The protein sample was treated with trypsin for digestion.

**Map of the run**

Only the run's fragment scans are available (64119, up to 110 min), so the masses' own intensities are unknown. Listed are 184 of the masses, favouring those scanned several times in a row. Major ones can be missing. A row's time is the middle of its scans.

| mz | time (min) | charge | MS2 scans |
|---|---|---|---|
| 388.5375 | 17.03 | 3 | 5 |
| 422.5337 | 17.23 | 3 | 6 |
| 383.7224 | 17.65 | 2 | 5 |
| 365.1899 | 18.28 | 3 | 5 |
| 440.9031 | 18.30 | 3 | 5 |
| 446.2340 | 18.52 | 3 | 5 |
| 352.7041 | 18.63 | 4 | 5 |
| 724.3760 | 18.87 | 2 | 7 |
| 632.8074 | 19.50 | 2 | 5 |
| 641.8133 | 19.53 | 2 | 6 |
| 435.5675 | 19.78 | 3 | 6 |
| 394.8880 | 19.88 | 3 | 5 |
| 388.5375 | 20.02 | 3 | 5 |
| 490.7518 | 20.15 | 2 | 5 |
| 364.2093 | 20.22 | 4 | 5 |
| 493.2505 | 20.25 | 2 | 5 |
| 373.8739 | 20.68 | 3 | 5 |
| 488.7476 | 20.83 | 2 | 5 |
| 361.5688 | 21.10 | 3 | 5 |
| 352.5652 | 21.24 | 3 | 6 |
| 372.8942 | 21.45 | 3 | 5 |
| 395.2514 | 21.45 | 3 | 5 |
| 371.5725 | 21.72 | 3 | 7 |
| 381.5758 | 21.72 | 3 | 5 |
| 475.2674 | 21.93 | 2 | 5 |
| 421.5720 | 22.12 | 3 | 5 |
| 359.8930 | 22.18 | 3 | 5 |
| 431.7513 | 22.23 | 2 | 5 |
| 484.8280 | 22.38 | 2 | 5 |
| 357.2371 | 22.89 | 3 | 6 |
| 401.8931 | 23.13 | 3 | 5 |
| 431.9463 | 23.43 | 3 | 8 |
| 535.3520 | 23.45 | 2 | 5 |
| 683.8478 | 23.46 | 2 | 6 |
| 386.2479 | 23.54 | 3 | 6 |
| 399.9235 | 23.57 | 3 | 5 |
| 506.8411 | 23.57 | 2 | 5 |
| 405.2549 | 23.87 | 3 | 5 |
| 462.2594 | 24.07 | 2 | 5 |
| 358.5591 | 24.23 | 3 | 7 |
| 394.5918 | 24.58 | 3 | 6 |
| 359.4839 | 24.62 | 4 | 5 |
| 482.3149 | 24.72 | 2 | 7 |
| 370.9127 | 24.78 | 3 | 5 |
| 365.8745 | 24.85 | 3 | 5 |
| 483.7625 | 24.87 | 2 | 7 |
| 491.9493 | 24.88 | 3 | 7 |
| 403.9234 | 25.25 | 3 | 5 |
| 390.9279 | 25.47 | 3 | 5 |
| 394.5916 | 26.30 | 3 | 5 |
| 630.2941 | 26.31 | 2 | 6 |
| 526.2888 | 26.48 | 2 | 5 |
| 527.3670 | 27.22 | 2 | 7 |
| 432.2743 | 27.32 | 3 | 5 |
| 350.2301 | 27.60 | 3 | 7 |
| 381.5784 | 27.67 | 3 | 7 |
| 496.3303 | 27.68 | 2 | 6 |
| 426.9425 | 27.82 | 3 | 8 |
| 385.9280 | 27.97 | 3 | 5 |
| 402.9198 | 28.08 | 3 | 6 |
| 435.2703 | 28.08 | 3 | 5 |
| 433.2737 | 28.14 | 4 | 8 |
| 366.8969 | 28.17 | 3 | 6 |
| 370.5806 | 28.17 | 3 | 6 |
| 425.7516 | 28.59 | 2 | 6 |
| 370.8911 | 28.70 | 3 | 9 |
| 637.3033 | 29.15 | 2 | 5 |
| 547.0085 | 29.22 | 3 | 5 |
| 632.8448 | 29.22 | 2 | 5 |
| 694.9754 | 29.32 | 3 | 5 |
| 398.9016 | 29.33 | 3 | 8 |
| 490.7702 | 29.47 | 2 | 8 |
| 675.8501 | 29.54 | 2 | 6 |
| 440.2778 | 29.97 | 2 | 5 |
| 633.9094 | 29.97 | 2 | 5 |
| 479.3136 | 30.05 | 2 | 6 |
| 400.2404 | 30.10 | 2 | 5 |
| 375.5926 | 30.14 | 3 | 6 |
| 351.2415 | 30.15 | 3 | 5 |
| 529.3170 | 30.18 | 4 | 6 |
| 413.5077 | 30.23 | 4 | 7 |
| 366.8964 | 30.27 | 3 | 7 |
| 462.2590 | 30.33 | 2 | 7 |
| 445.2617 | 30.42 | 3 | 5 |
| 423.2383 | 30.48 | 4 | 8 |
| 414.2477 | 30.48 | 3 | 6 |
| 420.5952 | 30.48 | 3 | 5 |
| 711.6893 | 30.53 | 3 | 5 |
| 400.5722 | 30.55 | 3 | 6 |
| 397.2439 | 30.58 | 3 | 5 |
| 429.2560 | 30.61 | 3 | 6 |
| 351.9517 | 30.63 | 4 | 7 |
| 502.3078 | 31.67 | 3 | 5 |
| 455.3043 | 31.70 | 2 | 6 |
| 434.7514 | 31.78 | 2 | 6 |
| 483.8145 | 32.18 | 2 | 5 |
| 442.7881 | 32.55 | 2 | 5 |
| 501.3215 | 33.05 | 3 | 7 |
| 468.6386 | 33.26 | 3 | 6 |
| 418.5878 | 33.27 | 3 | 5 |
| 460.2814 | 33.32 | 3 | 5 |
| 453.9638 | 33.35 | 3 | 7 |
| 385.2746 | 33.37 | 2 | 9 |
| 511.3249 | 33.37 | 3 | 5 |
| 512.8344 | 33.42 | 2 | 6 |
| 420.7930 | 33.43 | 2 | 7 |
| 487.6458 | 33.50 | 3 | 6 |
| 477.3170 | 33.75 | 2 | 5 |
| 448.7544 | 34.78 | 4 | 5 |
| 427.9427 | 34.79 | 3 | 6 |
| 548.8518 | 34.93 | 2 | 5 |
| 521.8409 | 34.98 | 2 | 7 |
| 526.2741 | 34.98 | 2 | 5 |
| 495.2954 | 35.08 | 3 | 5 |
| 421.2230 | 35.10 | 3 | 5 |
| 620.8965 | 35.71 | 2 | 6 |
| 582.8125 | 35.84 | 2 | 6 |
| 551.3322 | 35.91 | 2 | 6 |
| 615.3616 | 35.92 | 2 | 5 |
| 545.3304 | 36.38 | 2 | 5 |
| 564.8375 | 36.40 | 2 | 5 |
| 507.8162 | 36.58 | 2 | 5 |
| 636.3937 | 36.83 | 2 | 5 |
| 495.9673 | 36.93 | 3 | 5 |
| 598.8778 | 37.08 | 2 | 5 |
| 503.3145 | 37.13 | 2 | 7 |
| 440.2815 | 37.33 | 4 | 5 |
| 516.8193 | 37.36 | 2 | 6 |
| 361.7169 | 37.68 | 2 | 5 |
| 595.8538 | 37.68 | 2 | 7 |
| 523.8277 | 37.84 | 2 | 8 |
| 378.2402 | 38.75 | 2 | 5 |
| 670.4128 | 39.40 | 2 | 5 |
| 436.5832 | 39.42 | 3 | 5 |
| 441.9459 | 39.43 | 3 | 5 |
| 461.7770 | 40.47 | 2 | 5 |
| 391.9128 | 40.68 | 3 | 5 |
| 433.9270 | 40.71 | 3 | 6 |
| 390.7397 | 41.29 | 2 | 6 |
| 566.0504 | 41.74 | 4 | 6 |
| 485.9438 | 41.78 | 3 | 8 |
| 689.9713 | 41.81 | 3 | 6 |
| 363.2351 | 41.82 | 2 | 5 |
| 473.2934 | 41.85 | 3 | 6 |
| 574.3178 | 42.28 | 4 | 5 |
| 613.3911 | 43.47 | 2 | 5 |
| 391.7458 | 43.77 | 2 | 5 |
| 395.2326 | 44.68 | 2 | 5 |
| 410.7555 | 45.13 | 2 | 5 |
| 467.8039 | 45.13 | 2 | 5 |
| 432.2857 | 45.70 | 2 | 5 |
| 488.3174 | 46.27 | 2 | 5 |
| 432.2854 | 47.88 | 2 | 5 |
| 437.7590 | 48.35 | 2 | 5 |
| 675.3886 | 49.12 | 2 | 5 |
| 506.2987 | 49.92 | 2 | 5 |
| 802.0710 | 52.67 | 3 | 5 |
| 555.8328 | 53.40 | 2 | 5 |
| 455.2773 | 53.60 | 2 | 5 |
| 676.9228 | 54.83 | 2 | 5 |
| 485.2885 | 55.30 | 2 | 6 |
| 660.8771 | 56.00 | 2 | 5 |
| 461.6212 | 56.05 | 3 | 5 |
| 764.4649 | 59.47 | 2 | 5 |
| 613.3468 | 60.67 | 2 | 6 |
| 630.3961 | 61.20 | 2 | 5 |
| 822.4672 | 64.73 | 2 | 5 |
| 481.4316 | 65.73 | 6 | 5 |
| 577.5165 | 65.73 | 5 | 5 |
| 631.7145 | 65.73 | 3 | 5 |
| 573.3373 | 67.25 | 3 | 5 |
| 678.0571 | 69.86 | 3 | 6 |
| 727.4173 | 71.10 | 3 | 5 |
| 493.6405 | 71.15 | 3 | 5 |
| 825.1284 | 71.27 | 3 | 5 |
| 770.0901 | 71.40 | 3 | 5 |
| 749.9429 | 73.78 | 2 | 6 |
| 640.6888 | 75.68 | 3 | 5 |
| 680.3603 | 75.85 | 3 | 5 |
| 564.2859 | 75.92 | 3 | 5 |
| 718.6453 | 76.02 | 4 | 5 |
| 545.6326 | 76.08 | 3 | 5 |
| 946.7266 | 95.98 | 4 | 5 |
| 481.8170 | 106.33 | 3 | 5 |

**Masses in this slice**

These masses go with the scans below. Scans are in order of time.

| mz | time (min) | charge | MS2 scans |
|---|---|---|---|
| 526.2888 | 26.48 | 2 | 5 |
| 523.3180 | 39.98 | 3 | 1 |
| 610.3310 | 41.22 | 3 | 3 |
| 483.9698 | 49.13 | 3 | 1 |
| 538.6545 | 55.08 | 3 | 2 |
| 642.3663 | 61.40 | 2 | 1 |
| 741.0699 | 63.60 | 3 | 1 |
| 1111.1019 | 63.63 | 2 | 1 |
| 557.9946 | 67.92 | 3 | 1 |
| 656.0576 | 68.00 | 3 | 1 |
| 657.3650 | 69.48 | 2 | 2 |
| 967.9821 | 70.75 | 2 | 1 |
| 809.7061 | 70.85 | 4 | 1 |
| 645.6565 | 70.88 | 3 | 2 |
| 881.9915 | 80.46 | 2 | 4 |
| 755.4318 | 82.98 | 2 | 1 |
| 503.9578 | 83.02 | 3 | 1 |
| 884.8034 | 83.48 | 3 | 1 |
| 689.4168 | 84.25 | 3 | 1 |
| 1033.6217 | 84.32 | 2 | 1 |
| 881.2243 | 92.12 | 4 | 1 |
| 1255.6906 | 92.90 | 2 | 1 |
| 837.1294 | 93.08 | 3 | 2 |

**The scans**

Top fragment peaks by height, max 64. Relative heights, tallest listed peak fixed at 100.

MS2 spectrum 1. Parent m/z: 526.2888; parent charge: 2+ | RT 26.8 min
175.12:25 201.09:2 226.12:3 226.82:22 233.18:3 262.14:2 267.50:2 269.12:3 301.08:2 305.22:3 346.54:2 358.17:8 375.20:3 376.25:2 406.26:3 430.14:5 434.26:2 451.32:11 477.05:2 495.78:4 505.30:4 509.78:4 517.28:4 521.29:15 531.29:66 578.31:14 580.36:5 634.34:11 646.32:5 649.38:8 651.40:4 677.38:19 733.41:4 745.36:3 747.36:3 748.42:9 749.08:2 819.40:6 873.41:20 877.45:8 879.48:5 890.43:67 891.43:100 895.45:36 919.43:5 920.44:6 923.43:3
Fragment annotation:
y1 175.12
y3 375.20
y5 531.29
y6 646.32
b1 406.26
b2 521.29
b3 578.31
b4 677.38
b5 748.42
b6 877.45
y3-NH3 358.17
a4 649.38
p-H2O++ 517.28
cleaved tag 305.22
Shortlist:
- (tmtpro)-TN(deam)GVAER | near certain, 99%

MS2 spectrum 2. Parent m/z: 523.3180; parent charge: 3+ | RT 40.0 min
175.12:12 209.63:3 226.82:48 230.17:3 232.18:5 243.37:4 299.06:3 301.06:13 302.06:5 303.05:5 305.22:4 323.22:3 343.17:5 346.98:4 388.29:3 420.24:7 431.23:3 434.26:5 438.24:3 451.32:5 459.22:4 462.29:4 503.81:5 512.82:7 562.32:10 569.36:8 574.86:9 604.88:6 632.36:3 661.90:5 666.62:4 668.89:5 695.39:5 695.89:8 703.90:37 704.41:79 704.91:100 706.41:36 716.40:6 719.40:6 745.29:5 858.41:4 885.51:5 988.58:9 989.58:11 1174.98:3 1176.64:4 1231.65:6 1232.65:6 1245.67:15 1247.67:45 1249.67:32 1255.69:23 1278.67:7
Fragment annotation:
y1 175.12
y4 431.23
y7 716.40
y8++ 574.86
b1 420.24
b3++ 462.29
b4++ 512.82
b5++ 569.36
b6++ 604.88
b7++ 661.90
y3-NH3 343.17
b4-H2O++ 503.81
cleaved tag 305.22
Shortlist:
- (tmtpro)-DK(tmtpro)ATLANAR | very likely, 90%

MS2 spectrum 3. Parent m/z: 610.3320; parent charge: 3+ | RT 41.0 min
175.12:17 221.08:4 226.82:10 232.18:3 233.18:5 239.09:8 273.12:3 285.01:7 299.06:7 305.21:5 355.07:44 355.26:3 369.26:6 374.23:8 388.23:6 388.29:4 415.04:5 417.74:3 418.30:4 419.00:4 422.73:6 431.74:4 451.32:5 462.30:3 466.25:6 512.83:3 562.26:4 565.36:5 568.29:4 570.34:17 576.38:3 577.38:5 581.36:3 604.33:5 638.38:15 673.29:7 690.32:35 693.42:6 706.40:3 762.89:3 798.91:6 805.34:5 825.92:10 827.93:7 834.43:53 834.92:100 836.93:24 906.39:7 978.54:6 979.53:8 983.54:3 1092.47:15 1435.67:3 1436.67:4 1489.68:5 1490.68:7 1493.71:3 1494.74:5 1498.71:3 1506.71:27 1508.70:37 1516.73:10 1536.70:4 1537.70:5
Fragment annotation:
y1 175.12
y5 562.26
y6 690.32
y7 805.34
y8 906.39
y9 1092.47
b1++ 369.26
b2++ 462.30
b3++ 512.83
b4++ 570.34
b7++ 706.40
b9++ 827.93
y2-NH3 273.12
y6-NH3 673.29
p-H2O+++ 604.33
cleaved tag 305.21
Shortlist:
- (tmtpro)-K(tmtpro)WTDQSGQDR | near certain, 99%

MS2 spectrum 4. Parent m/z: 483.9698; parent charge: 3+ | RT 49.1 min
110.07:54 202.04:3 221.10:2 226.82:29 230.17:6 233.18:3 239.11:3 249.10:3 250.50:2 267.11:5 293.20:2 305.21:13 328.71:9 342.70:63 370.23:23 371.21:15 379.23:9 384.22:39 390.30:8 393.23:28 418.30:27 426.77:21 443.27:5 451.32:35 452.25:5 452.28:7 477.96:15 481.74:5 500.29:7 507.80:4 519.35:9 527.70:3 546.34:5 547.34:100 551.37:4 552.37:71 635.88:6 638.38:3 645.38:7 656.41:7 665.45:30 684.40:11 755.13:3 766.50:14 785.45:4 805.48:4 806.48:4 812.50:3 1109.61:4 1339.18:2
Fragment annotation:
y1 451.32
y2 552.37
y3 665.45
y4 766.50
y5++ 452.28
b1 418.30
b2 547.34
b3 684.40
b3++ 342.70
b4 785.45
b4++ 393.23
b6++ 500.29
y5-H2O++ 443.27
y6-H2O++ 507.80
b4-H2O++ 384.22
a1 390.30
a2 519.35
a3 656.41
p-H2O+++ 477.96
HT-H2O internal 221.10
HT internal 239.11
EH-H2O internal 249.10
EH internal 267.11
immonium H 110.07
cleaved tag 305.21
Shortlist:
- (tmtpro)-IEHTLTK(tmtpro) | near certain, 99%

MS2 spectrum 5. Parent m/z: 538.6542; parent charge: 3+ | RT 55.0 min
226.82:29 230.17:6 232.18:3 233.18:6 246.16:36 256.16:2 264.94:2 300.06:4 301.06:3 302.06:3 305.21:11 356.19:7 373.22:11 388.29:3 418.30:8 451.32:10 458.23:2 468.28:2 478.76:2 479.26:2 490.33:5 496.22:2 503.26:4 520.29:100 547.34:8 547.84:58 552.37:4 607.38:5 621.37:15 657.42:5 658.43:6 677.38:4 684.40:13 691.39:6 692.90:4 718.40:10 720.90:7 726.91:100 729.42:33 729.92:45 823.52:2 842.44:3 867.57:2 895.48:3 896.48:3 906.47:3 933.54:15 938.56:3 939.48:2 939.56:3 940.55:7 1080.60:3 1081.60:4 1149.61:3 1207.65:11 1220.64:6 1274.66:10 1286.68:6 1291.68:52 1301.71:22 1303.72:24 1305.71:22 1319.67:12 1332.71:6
Fragment annotation:
y3 373.22
y4 520.29
b1 418.30
b2 547.34
b3++ 490.33
b4++ 547.84
b5++ 621.37
y3-NH3 356.19
y4-NH3 503.26
EK(tmtpro)D internal 677.38
cleaved tag 305.21
Shortlist:
- (tmtpro)-LEK(tmtpro)DFPTR | very likely, 95%

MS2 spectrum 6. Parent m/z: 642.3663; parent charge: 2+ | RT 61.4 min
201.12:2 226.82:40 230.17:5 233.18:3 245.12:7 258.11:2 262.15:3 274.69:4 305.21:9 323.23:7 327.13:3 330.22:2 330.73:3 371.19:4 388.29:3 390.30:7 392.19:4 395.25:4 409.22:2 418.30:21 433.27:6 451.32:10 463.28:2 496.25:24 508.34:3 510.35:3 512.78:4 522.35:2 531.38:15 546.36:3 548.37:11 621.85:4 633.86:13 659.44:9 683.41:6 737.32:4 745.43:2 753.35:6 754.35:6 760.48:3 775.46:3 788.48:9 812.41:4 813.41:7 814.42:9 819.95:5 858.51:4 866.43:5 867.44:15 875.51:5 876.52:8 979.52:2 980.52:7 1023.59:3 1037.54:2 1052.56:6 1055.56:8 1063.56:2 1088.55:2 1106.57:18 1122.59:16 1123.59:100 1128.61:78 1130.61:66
Fragment annotation:
y2 262.15
y3 409.22
y4 496.25
y6 753.35
y7 866.43
b1 418.30
b2 531.38
b3 659.44
b4 788.48
b5 875.51
y2-NH3 245.12
y3-NH3 392.19
a1 390.30
a4 760.48
cleaved tag 305.21
Shortlist:
- (tmtpro)-LIQESFSR | likely, 75%
- (tmtpro)-LLQESFSR | long shot, 20%
The sequence fits with Ile and with Leu.

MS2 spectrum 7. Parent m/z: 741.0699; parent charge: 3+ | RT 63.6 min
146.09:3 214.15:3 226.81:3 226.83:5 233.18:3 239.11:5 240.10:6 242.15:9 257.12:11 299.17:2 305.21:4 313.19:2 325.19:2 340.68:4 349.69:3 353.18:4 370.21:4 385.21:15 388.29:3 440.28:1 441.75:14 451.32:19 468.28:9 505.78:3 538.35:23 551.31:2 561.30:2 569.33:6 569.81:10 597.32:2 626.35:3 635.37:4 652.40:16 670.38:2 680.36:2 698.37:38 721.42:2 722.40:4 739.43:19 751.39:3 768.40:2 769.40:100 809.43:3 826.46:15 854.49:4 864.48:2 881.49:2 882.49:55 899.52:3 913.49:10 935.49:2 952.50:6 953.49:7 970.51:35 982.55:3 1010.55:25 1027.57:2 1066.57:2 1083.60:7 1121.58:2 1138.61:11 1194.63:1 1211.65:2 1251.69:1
Fragment annotation:
y1 451.32
y2 538.35
y3 652.40
y4 739.43
y5 826.46
y6 913.49
y7 970.51
y8 1083.60
y9 1211.65
b1 468.28
b2 569.33
b3 698.37
b4 769.40
b5 882.49
b6 1010.55
b7 1138.61
b8 1251.69
y3-NH3 635.37
y4-H2O 721.42
y4-NH3 722.40
y5-NH3 809.43
y7-H2O 952.50
y7-NH3 953.49
y8-NH3 1066.57
y9-NH3 1194.63
y9-H2O++ 597.32
b2-H2O 551.31
b3-H2O 680.36
b4-H2O 751.39
b5-H2O 864.48
b7-NH3 1121.58
a1 440.28
a3 670.38
a5 854.49
a6 982.55
LQ-CO internal 214.15
LQ internal 242.15
QQ internal 257.12
QIG internal 299.17
ALQ internal 313.19
LQQ internal 370.21
cleaved tag 305.21
Shortlist:
- (tmtpro)-YTEALQQIGSSSNSK(tmtpro) | near certain, 99%

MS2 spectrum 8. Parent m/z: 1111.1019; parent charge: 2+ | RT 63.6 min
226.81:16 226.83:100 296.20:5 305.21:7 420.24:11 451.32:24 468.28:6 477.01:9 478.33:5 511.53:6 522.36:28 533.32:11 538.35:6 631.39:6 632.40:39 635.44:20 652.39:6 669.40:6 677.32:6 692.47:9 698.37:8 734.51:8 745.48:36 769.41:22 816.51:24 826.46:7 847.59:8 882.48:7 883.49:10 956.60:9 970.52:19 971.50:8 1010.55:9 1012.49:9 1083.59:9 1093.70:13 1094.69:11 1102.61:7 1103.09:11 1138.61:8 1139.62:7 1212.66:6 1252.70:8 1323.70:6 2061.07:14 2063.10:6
The same neutral mass as scan 7, at another charge and at about the same time. Shared peaks include that scan's b6, b7, y1, y2, y3, y5, y7 and y8.
Fragment annotation:
y1 451.32
y2 538.35
y3 652.39
y5 826.46
y7 970.52
y8 1083.59
b1 468.28
b3 698.37
b4 769.41
b5 882.48
b6 1010.55
b7 1138.61
cleaved tag 305.21
Shortlist:
- (tmtpro)-YTEALQQIGSSSNSK(tmtpro) | near certain, 99%

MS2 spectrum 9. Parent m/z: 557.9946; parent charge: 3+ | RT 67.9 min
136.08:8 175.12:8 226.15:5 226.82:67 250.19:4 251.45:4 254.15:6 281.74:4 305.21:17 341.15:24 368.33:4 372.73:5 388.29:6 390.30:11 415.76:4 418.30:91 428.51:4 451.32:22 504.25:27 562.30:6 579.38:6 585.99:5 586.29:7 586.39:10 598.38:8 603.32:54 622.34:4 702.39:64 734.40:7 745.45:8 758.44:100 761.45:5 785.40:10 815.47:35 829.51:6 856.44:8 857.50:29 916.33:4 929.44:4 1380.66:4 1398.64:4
Fragment annotation:
y1 175.12
y4 504.25
y5 603.32
y6 702.39
y7 815.47
b1 418.30
b3 586.39
b5 758.44
b6 857.50
y5-NH3 586.29
a1 390.30
PAGD internal 341.15
cleaved tag 305.21
Shortlist:
- (tmtpro)-IPAGDVLVVNNTR | near certain, 99%

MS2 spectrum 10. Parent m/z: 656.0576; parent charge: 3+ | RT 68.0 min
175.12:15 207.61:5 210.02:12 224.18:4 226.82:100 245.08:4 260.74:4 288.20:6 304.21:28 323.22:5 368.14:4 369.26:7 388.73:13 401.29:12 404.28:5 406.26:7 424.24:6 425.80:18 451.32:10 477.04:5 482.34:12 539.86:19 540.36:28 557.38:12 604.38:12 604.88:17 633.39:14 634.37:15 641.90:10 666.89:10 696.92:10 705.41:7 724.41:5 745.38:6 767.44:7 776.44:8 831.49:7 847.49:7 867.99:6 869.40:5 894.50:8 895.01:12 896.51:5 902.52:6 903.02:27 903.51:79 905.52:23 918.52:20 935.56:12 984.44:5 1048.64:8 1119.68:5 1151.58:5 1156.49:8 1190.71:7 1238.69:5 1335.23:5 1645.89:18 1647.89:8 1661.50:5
Fragment annotation:
y1 175.12
y2++ 304.21
y6 935.56
y7 1048.64
y8 1119.68
y9 1190.71
y11++ 666.89
y12++ 724.41
b1 406.26
b3 634.37
b4 705.41
b5 776.44
b6 847.49
b7 918.52
b13++ 896.51
y4-NH3++ 388.73
y5-NH3++ 424.24
Shortlist:
- (tmtpro)-TLDAAAALAAAN(deam)K(tmtpro)R | very likely, 95%

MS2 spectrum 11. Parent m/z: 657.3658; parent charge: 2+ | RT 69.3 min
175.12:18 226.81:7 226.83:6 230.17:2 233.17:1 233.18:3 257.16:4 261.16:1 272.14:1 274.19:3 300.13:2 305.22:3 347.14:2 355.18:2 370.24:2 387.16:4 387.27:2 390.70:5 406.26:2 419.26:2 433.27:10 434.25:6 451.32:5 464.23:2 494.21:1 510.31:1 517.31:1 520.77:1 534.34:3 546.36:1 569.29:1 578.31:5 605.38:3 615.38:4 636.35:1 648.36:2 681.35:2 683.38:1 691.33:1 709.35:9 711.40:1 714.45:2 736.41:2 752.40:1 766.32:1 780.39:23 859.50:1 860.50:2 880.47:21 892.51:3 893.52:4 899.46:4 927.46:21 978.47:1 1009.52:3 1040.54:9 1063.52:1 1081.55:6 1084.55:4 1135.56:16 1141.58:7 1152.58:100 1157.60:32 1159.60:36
Fragment annotation:
y1 175.12
y2 274.19
y3 387.27
y4 534.34
y5 605.38
y6 736.41
y8 880.47
b1 434.25
b3 578.31
b4 709.35
b5 780.39
b6 927.46
b7 1040.54
y2-NH3 257.16
y3-NH3 370.24
y4-NH3 517.31
b4-H2O 691.33
a1 406.26
a4 681.35
a5 752.40
a6 899.46
p-H2O++ 648.36
GSMA internal 347.14
cleaved tag 305.22
Shortlist:
- (tmtpro)-EGSMAFLVR | near certain, 99%

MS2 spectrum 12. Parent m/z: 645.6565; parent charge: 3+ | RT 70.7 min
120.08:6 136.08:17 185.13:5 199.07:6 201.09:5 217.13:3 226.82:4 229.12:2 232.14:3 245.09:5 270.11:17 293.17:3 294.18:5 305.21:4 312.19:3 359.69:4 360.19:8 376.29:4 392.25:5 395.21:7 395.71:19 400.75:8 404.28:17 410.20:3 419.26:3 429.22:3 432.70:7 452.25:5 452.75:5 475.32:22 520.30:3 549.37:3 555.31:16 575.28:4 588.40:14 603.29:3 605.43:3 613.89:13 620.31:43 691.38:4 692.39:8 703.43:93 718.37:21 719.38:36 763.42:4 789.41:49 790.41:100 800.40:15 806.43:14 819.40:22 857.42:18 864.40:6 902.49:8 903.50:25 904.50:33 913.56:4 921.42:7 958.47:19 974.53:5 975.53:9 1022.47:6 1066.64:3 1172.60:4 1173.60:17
Fragment annotation:
y5 575.28
y7 819.40
y7++ 410.20
b1 419.26
b2 520.30
b4 692.39
b5 806.43
b5-NH3 789.41
immonium F 120.08
immonium Y 136.08
cleaved tag 305.21
Shortlist:
- (tmtpro)-NTTANYFPFSPESR | very likely, 90%
Likely co-fragmented peptide: (tmtpro)-VALDPLTGPM(ox)PYQGR/3 at m/z 645.68, with y2 232.14, b2 475.32, b3 588.40, y5 620.31, b4 703.43, y7 864.40, b6 913.56, y8 921.42, y9 1022.47

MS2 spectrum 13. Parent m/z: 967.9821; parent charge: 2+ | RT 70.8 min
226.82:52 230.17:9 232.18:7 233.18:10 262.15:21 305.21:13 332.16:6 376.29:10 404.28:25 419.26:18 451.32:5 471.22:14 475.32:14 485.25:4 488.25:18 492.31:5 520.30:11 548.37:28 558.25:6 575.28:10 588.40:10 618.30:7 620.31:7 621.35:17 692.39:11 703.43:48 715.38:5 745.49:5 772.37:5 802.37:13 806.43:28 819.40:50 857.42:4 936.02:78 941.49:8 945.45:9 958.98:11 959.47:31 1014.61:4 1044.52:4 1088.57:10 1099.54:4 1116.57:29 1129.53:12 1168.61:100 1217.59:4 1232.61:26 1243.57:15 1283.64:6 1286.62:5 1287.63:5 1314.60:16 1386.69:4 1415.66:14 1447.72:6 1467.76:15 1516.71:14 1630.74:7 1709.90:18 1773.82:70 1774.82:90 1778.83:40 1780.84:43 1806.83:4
The same neutral mass as scan 12, at another charge and at about the same time. Shared peaks include scan 12's b1, b2, b4, b5, y5 and y7.
Fragment annotation:
y2 262.15
y4 488.25
y5 575.28
y7 819.40
y9 1129.53
y10 1243.57
y11 1314.60
y12 1415.66
y13 1516.71
b1 419.26
b2 520.30
b3 621.35
b4 692.39
b5 806.43
b7 1116.57
b10 1447.72
y4-NH3 471.22
y5-NH3 558.25
y7-NH3 802.37
b7-NH3 1099.54
a2 492.31
a7 1088.57
p-H2O++ 958.98
p-NH3++ 959.47
PFS internal 332.16
cleaved tag 305.21
Shortlist:
- (tmtpro)-NTTANYFPFSPESR | near certain, 99%
Likely co-fragmented peptide: (tmtpro)-VALDPLTGPM(ox)PYQGR/2 at m/z 968.02, with b2 475.32, b3 588.40, y5 620.31, b4 703.43, b7 1014.61, y11 1232.61

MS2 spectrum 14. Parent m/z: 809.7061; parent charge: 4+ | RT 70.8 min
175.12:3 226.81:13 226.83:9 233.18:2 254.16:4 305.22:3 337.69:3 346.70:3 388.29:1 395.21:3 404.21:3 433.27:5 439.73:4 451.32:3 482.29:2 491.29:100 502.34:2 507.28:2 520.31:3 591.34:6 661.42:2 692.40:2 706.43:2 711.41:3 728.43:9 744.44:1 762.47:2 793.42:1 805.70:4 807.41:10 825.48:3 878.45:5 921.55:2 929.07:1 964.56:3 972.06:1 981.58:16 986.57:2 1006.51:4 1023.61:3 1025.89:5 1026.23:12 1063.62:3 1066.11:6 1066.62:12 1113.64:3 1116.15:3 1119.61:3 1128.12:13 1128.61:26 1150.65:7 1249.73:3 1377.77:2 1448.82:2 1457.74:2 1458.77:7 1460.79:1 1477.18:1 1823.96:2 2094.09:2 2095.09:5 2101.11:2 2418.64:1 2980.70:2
Fragment annotation:
y1 175.12
y4 502.34
y6 728.43
y8 981.58
y8++ 491.29
y16++ 1066.11
b1 433.27
b2 520.31
b3 591.34
b4 692.40
b5 807.41
b6 878.45
b7 1006.51
b16++ 1128.12
y6-NH3 711.41
y8-NH3 964.56
y8-H2O++ 482.29
b16-NH3++ 1119.61
PR internal 254.16
LK(tmtpro)D internal 661.42
PRPEII internal 706.43
TLK(tmtpro)D internal 762.47
cleaved tag 305.22
y16++ isotope 1066.62
b16++ isotope 1128.61
Shortlist:
- (tmtpro)-QSATDAQVSGMLTLK(tmtpro)DPRPEIITR | near certain, 99%

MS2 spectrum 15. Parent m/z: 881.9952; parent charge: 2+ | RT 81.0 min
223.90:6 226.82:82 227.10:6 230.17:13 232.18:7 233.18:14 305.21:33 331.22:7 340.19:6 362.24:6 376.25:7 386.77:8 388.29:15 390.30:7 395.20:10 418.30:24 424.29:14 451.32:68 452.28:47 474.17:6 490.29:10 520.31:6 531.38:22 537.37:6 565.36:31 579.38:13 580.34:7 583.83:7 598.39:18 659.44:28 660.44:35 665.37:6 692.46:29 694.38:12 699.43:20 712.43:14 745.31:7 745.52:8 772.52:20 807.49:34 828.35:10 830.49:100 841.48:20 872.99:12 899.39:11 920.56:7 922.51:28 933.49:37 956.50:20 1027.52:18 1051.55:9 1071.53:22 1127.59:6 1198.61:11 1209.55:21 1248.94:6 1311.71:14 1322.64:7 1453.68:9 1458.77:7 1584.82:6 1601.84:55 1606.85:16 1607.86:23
Fragment annotation:
y1 451.32
y2 579.38
y3 692.46
y4 807.49
y5 922.51
y6 1051.55
y8 1311.71
b1 452.28
b2 565.36
b3 712.43
b4 841.48
b5 956.50
b6 1071.53
a1 424.29
a2 537.37
p-H2O++ 872.99
cleaved tag 305.21
Shortlist:
- (tmtpro)-FIFEN(deam)DLQK(tmtpro) | near certain, 99%

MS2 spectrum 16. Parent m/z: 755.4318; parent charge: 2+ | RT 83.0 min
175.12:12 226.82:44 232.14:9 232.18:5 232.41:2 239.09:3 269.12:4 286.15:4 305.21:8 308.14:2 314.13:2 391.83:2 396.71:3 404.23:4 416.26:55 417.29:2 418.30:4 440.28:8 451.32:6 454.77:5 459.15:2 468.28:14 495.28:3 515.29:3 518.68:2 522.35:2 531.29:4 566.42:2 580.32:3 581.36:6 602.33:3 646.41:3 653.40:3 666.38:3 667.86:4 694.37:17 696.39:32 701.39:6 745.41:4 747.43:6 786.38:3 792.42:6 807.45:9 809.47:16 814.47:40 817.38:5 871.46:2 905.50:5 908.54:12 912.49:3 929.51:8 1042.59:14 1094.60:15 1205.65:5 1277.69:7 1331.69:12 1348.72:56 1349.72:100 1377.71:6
Fragment annotation:
y1 175.12
y3 416.26
y4 531.29
y5 602.33
y6 701.39
y7 814.47
y8 929.51
y9 1042.59
b1 468.28
b2 581.36
b3 696.39
b4 809.47
b5 908.54
b7 1094.60
y2-NH3 286.15
a1 440.28
cleaved tag 305.21
Shortlist:
- (tmtpro)-YIDIVADLQR | near certain, 99%

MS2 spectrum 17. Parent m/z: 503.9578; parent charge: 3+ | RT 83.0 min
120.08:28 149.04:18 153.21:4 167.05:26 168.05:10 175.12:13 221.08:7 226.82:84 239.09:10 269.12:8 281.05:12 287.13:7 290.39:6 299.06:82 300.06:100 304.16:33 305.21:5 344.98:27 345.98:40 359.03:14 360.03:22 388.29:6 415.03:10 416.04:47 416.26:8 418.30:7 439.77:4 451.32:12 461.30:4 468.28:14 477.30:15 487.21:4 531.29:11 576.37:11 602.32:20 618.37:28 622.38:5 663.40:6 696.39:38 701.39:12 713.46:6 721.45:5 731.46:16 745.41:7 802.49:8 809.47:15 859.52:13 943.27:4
Same neutral mass as scan 16, at another charge and at about the same time. Recurring here: scan 16's b1, b3, b4, y1, y3, y4, y5 and y6.
Fragment annotation:
y1 175.12
y3 416.26
y4 531.29
y5 602.32
y6 701.39
b1 468.28
b3 696.39
b4 809.47
cleaved tag 305.21
Shortlist:
- (tmtpro)-YIDIVADLQR | very likely, 90%

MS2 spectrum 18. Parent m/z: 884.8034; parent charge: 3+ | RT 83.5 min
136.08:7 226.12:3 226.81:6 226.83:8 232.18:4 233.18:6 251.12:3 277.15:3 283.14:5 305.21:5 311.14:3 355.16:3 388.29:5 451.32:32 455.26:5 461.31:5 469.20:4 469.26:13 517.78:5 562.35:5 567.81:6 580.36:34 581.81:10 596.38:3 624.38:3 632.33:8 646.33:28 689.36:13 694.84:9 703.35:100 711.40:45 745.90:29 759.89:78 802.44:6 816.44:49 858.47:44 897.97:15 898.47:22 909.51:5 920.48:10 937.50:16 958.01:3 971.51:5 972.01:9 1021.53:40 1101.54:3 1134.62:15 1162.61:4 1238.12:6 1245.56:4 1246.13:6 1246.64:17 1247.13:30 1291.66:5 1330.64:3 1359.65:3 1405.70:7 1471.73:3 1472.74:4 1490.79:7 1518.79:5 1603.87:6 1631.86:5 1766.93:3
Fragment annotation:
y1 451.32
y2 580.36
y3 711.40
y4 858.47
y5 1021.53
y6 1134.62
y6++ 567.81
y9 1490.79
y9++ 745.90
b1 461.31
b2 624.38
b5 937.50
b5++ 469.26
b6++ 517.78
b7 1162.61
b7++ 581.81
b8 1291.66
b8++ 646.33
b9 1405.70
b9++ 703.35
b10 1518.79
b10++ 759.89
b11 1631.86
b11++ 816.44
b12++ 897.97
b13++ 971.51
b15++ 1101.54
y2-H2O 562.35
b5-NH3 920.48
b9-NH3++ 694.84
a2 596.38
a5 909.51
a11 1603.87
PQ internal 226.12
LY internal 277.15
YF-CO internal 283.14
YF internal 311.14
EPQ internal 355.16
PQEN internal 469.20
immonium Y 136.08
cleaved tag 305.21
b12++ isotope 898.47
b13++ isotope 972.01
Shortlist:
- (tmtpro)-RYPSEPQENLLYFMEK(tmtpro) | near certain, 99%

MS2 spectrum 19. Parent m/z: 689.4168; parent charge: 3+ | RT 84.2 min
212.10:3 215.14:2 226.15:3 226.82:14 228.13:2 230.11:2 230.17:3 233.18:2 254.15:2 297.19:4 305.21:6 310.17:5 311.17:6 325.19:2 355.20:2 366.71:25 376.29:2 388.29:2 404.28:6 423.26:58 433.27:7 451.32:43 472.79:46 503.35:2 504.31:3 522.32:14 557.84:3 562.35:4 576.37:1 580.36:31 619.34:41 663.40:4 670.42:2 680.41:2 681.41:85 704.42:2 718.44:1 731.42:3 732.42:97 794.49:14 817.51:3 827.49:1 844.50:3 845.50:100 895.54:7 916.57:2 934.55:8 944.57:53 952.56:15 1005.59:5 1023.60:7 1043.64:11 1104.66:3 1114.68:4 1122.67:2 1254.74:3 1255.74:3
Fragment annotation:
y1 451.32
y2 580.36
y3 681.41
y4 794.49
y5 895.54
y6 952.56
y7 1023.60
y8 1122.67
b1 433.27
b2 504.31
b3 619.34
b4 732.42
b5 845.50
b6 944.57
b7 1043.64
b8 1114.68
y2-H2O 562.35
y3-H2O 663.40
y6-H2O 934.55
y7-H2O 1005.59
y8-H2O 1104.66
b5-H2O 827.49
b10-H2O 1254.74
a4 704.42
a5 817.51
AGT-H2O internal 212.10
TI internal 215.14
VAG internal 228.13
AGT internal 230.11
cleaved tag 305.21
b10-H2O isotope 1255.74
Shortlist:
- (tmtpro)-QADLLVVAGTITEK(tmtpro) | near certain, 99%

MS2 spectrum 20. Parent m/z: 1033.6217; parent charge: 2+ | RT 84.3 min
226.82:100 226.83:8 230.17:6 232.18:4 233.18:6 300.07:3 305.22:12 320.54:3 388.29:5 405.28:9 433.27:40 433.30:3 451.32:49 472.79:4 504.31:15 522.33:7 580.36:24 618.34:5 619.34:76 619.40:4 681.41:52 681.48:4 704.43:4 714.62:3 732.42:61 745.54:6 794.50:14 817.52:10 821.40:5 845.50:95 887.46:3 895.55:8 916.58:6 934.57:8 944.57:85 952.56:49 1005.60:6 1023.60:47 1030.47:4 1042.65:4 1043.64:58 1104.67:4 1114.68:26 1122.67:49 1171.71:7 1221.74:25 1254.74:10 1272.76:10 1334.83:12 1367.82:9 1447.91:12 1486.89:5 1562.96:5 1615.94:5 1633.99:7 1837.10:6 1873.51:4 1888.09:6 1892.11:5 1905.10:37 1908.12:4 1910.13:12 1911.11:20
The same neutral mass as scan 19, in a different charge state and at about the same time. Recurring here: scan 19's y1, y2, y3, y4, y5, y6, y7 and y8.
Fragment annotation:
y1 451.32
y2 580.36
y3 681.41
y4 794.50
y5 895.55
y6 952.56
y7 1023.60
y8 1122.67
y9 1221.74
y10 1334.83
y11 1447.91
y13 1633.99
b1 433.27
b2 504.31
b3 619.34
b4 732.42
b5 845.50
b6 944.57
b7 1043.64
b8 1114.68
b9 1171.71
b10 1272.76
b12 1486.89
y7-H2O 1005.60
b10-H2O 1254.74
b11-H2O 1367.82
a1 405.28
a5 817.52
a6 916.58
cleaved tag 305.22
Shortlist:
- (tmtpro)-QADLLVVAGTITEK(tmtpro) | near certain, 99%

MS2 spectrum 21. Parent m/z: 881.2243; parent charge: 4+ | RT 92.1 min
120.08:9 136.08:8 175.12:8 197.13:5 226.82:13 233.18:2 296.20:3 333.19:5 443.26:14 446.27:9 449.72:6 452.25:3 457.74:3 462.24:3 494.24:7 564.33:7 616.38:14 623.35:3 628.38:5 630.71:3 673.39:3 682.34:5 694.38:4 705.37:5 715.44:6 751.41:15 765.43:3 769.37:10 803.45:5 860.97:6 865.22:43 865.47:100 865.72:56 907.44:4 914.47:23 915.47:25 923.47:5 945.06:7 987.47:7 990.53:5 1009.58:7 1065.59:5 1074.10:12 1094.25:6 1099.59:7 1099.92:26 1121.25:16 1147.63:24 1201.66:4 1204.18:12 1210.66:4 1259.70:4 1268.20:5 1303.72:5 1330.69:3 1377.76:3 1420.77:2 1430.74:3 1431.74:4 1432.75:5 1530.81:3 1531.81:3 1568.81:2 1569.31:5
Fragment annotation:
y1 175.12
y6 628.38
y8++ 443.26
y10++ 564.33
y14++ 945.06
y15++ 1009.58
y15+++ 673.39
y16++ 1074.10
y17++ 1147.63
y17+++ 765.43
y18++ 1204.18
y19++ 1268.20
y20++ 1303.72
y22++ 1420.77
y23+++ 990.53
b1 452.25
b3 682.34
b4 769.37
b6 987.47
y16-NH3++ 1065.59
y19-NH3++ 1259.70
b4-CH4SO 705.37
b6-CH4SO 923.47
p-CH4SO++++ 865.22
immonium F 120.08
p-CH4SO++++ isotope 865.47
p-CH4SO++++ 2nd isotope 865.72
Shortlist:
- (tmtpro)-M(ox)TESFAQLFEESLK(tmtpro)EIETRPGSIVR | near certain, 99%
Likely co-fragmented peptide: (tmtpro)-NGFAGYPVVTEENELVGIITGR/3 at m/z 880.47, with y3 333.19, y4 446.27, y6 616.38, b3 623.35, b4 694.38, y7 715.44, b6 914.47, y13 1430.74

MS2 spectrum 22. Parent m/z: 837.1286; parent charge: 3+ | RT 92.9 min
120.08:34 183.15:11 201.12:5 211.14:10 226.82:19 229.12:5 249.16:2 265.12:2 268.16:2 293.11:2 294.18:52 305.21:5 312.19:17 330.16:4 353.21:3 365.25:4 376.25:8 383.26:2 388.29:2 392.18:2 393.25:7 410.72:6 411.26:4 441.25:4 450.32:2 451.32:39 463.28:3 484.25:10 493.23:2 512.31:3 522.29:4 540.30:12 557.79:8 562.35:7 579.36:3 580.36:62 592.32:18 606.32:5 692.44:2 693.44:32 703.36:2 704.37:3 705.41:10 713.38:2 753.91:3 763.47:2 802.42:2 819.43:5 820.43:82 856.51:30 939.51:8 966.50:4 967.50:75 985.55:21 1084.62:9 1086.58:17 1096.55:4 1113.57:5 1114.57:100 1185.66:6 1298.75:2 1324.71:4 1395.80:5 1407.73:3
Fragment annotation:
y1 451.32
y2 580.36
y3 693.44
y4 856.51
y5 985.55
y6 1084.62
y7 1185.66
y8 1298.75
y9 1395.80
b1 376.25
b2 463.28
b3 592.32
b4 705.41
b5 820.43
b6 967.50
b7 1114.57
b9 1324.71
y2-H2O 562.35
b5-H2O 802.42
b7-H2O 1096.55
b10-H2O 1407.73
a6 939.51
a7 1086.58
PL-CO internal 183.15
TV internal 201.12
PL internal 211.14
LD internal 229.12
EY-CO internal 265.12
EY internal 293.11
PLT-H2O internal 294.18
PLT internal 312.19
SEL internal 330.16
VEY internal 392.18
PLTV internal 411.26
TVEY internal 493.23
PLTVE internal 540.30
PLTVEY internal 703.36
immonium F 120.08
cleaved tag 305.21
Shortlist:
- (tmtpro)-ASELDFFPLTVEYIEK(tmtpro) | near certain, 99%

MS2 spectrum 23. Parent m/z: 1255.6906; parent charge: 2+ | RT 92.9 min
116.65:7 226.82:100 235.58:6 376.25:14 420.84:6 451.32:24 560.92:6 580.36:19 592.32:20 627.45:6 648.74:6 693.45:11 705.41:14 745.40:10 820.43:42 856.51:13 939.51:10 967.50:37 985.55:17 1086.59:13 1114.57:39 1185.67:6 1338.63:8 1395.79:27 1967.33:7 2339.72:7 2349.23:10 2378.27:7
Fragment annotation:
y1 451.32
y2 580.36
y3 693.45
y4 856.51
y5 985.55
y7 1185.67
y9 1395.79
b1 376.25
b3 592.32
b4 705.41
b5 820.43
b6 967.50
b7 1114.57
a6 939.51
Shortlist:
- (tmtpro)-ASELDFFPLTVEYIEK(tmtpro) selected as M+1 | near certain, 99%

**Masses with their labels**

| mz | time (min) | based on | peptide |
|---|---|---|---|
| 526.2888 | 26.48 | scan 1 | (tmtpro)-TN(deam)GVAER |
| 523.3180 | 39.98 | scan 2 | (tmtpro)-DK(tmtpro)ATLANAR |
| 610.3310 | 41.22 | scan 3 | (tmtpro)-K(tmtpro)WTDQSGQDR |
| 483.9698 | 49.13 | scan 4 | (tmtpro)-IEHTLTK(tmtpro) |
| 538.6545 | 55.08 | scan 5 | (tmtpro)-LEK(tmtpro)DFPTR |
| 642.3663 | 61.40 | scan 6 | (tmtpro)-LIQESFSR (I or L uncertain) |
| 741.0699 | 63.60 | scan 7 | (tmtpro)-YTEALQQIGSSSNSK(tmtpro) |
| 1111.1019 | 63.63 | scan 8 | (tmtpro)-YTEALQQIGSSSNSK(tmtpro) |
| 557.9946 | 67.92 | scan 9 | (tmtpro)-IPAGDVLVVNNTR |
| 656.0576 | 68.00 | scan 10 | (tmtpro)-TLDAAAALAAAN(deam)K(tmtpro)R |
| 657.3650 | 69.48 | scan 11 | (tmtpro)-EGSMAFLVR |
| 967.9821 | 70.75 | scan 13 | (tmtpro)-NTTANYFPFSPESR |
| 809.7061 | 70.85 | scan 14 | (tmtpro)-QSATDAQVSGMLTLK(tmtpro)DPRPEIITR |
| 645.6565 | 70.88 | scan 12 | (tmtpro)-NTTANYFPFSPESR |
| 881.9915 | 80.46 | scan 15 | (tmtpro)-FIFEN(deam)DLQK(tmtpro) |
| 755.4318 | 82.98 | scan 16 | (tmtpro)-YIDIVADLQR |
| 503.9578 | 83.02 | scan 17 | (tmtpro)-YIDIVADLQR |
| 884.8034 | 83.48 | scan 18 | (tmtpro)-RYPSEPQENLLYFMEK(tmtpro) |
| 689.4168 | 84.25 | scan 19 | (tmtpro)-QADLLVVAGTITEK(tmtpro) |
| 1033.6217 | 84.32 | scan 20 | (tmtpro)-QADLLVVAGTITEK(tmtpro) |
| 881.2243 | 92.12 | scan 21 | (tmtpro)-M(ox)TESFAQLFEESLK(tmtpro)EIETRPGSIVR |
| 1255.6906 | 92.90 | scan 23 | (tmtpro)-ASELDFFPLTVEYIEK(tmtpro) selected as M+1 |
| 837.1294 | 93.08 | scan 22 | (tmtpro)-ASELDFFPLTVEYIEK(tmtpro) |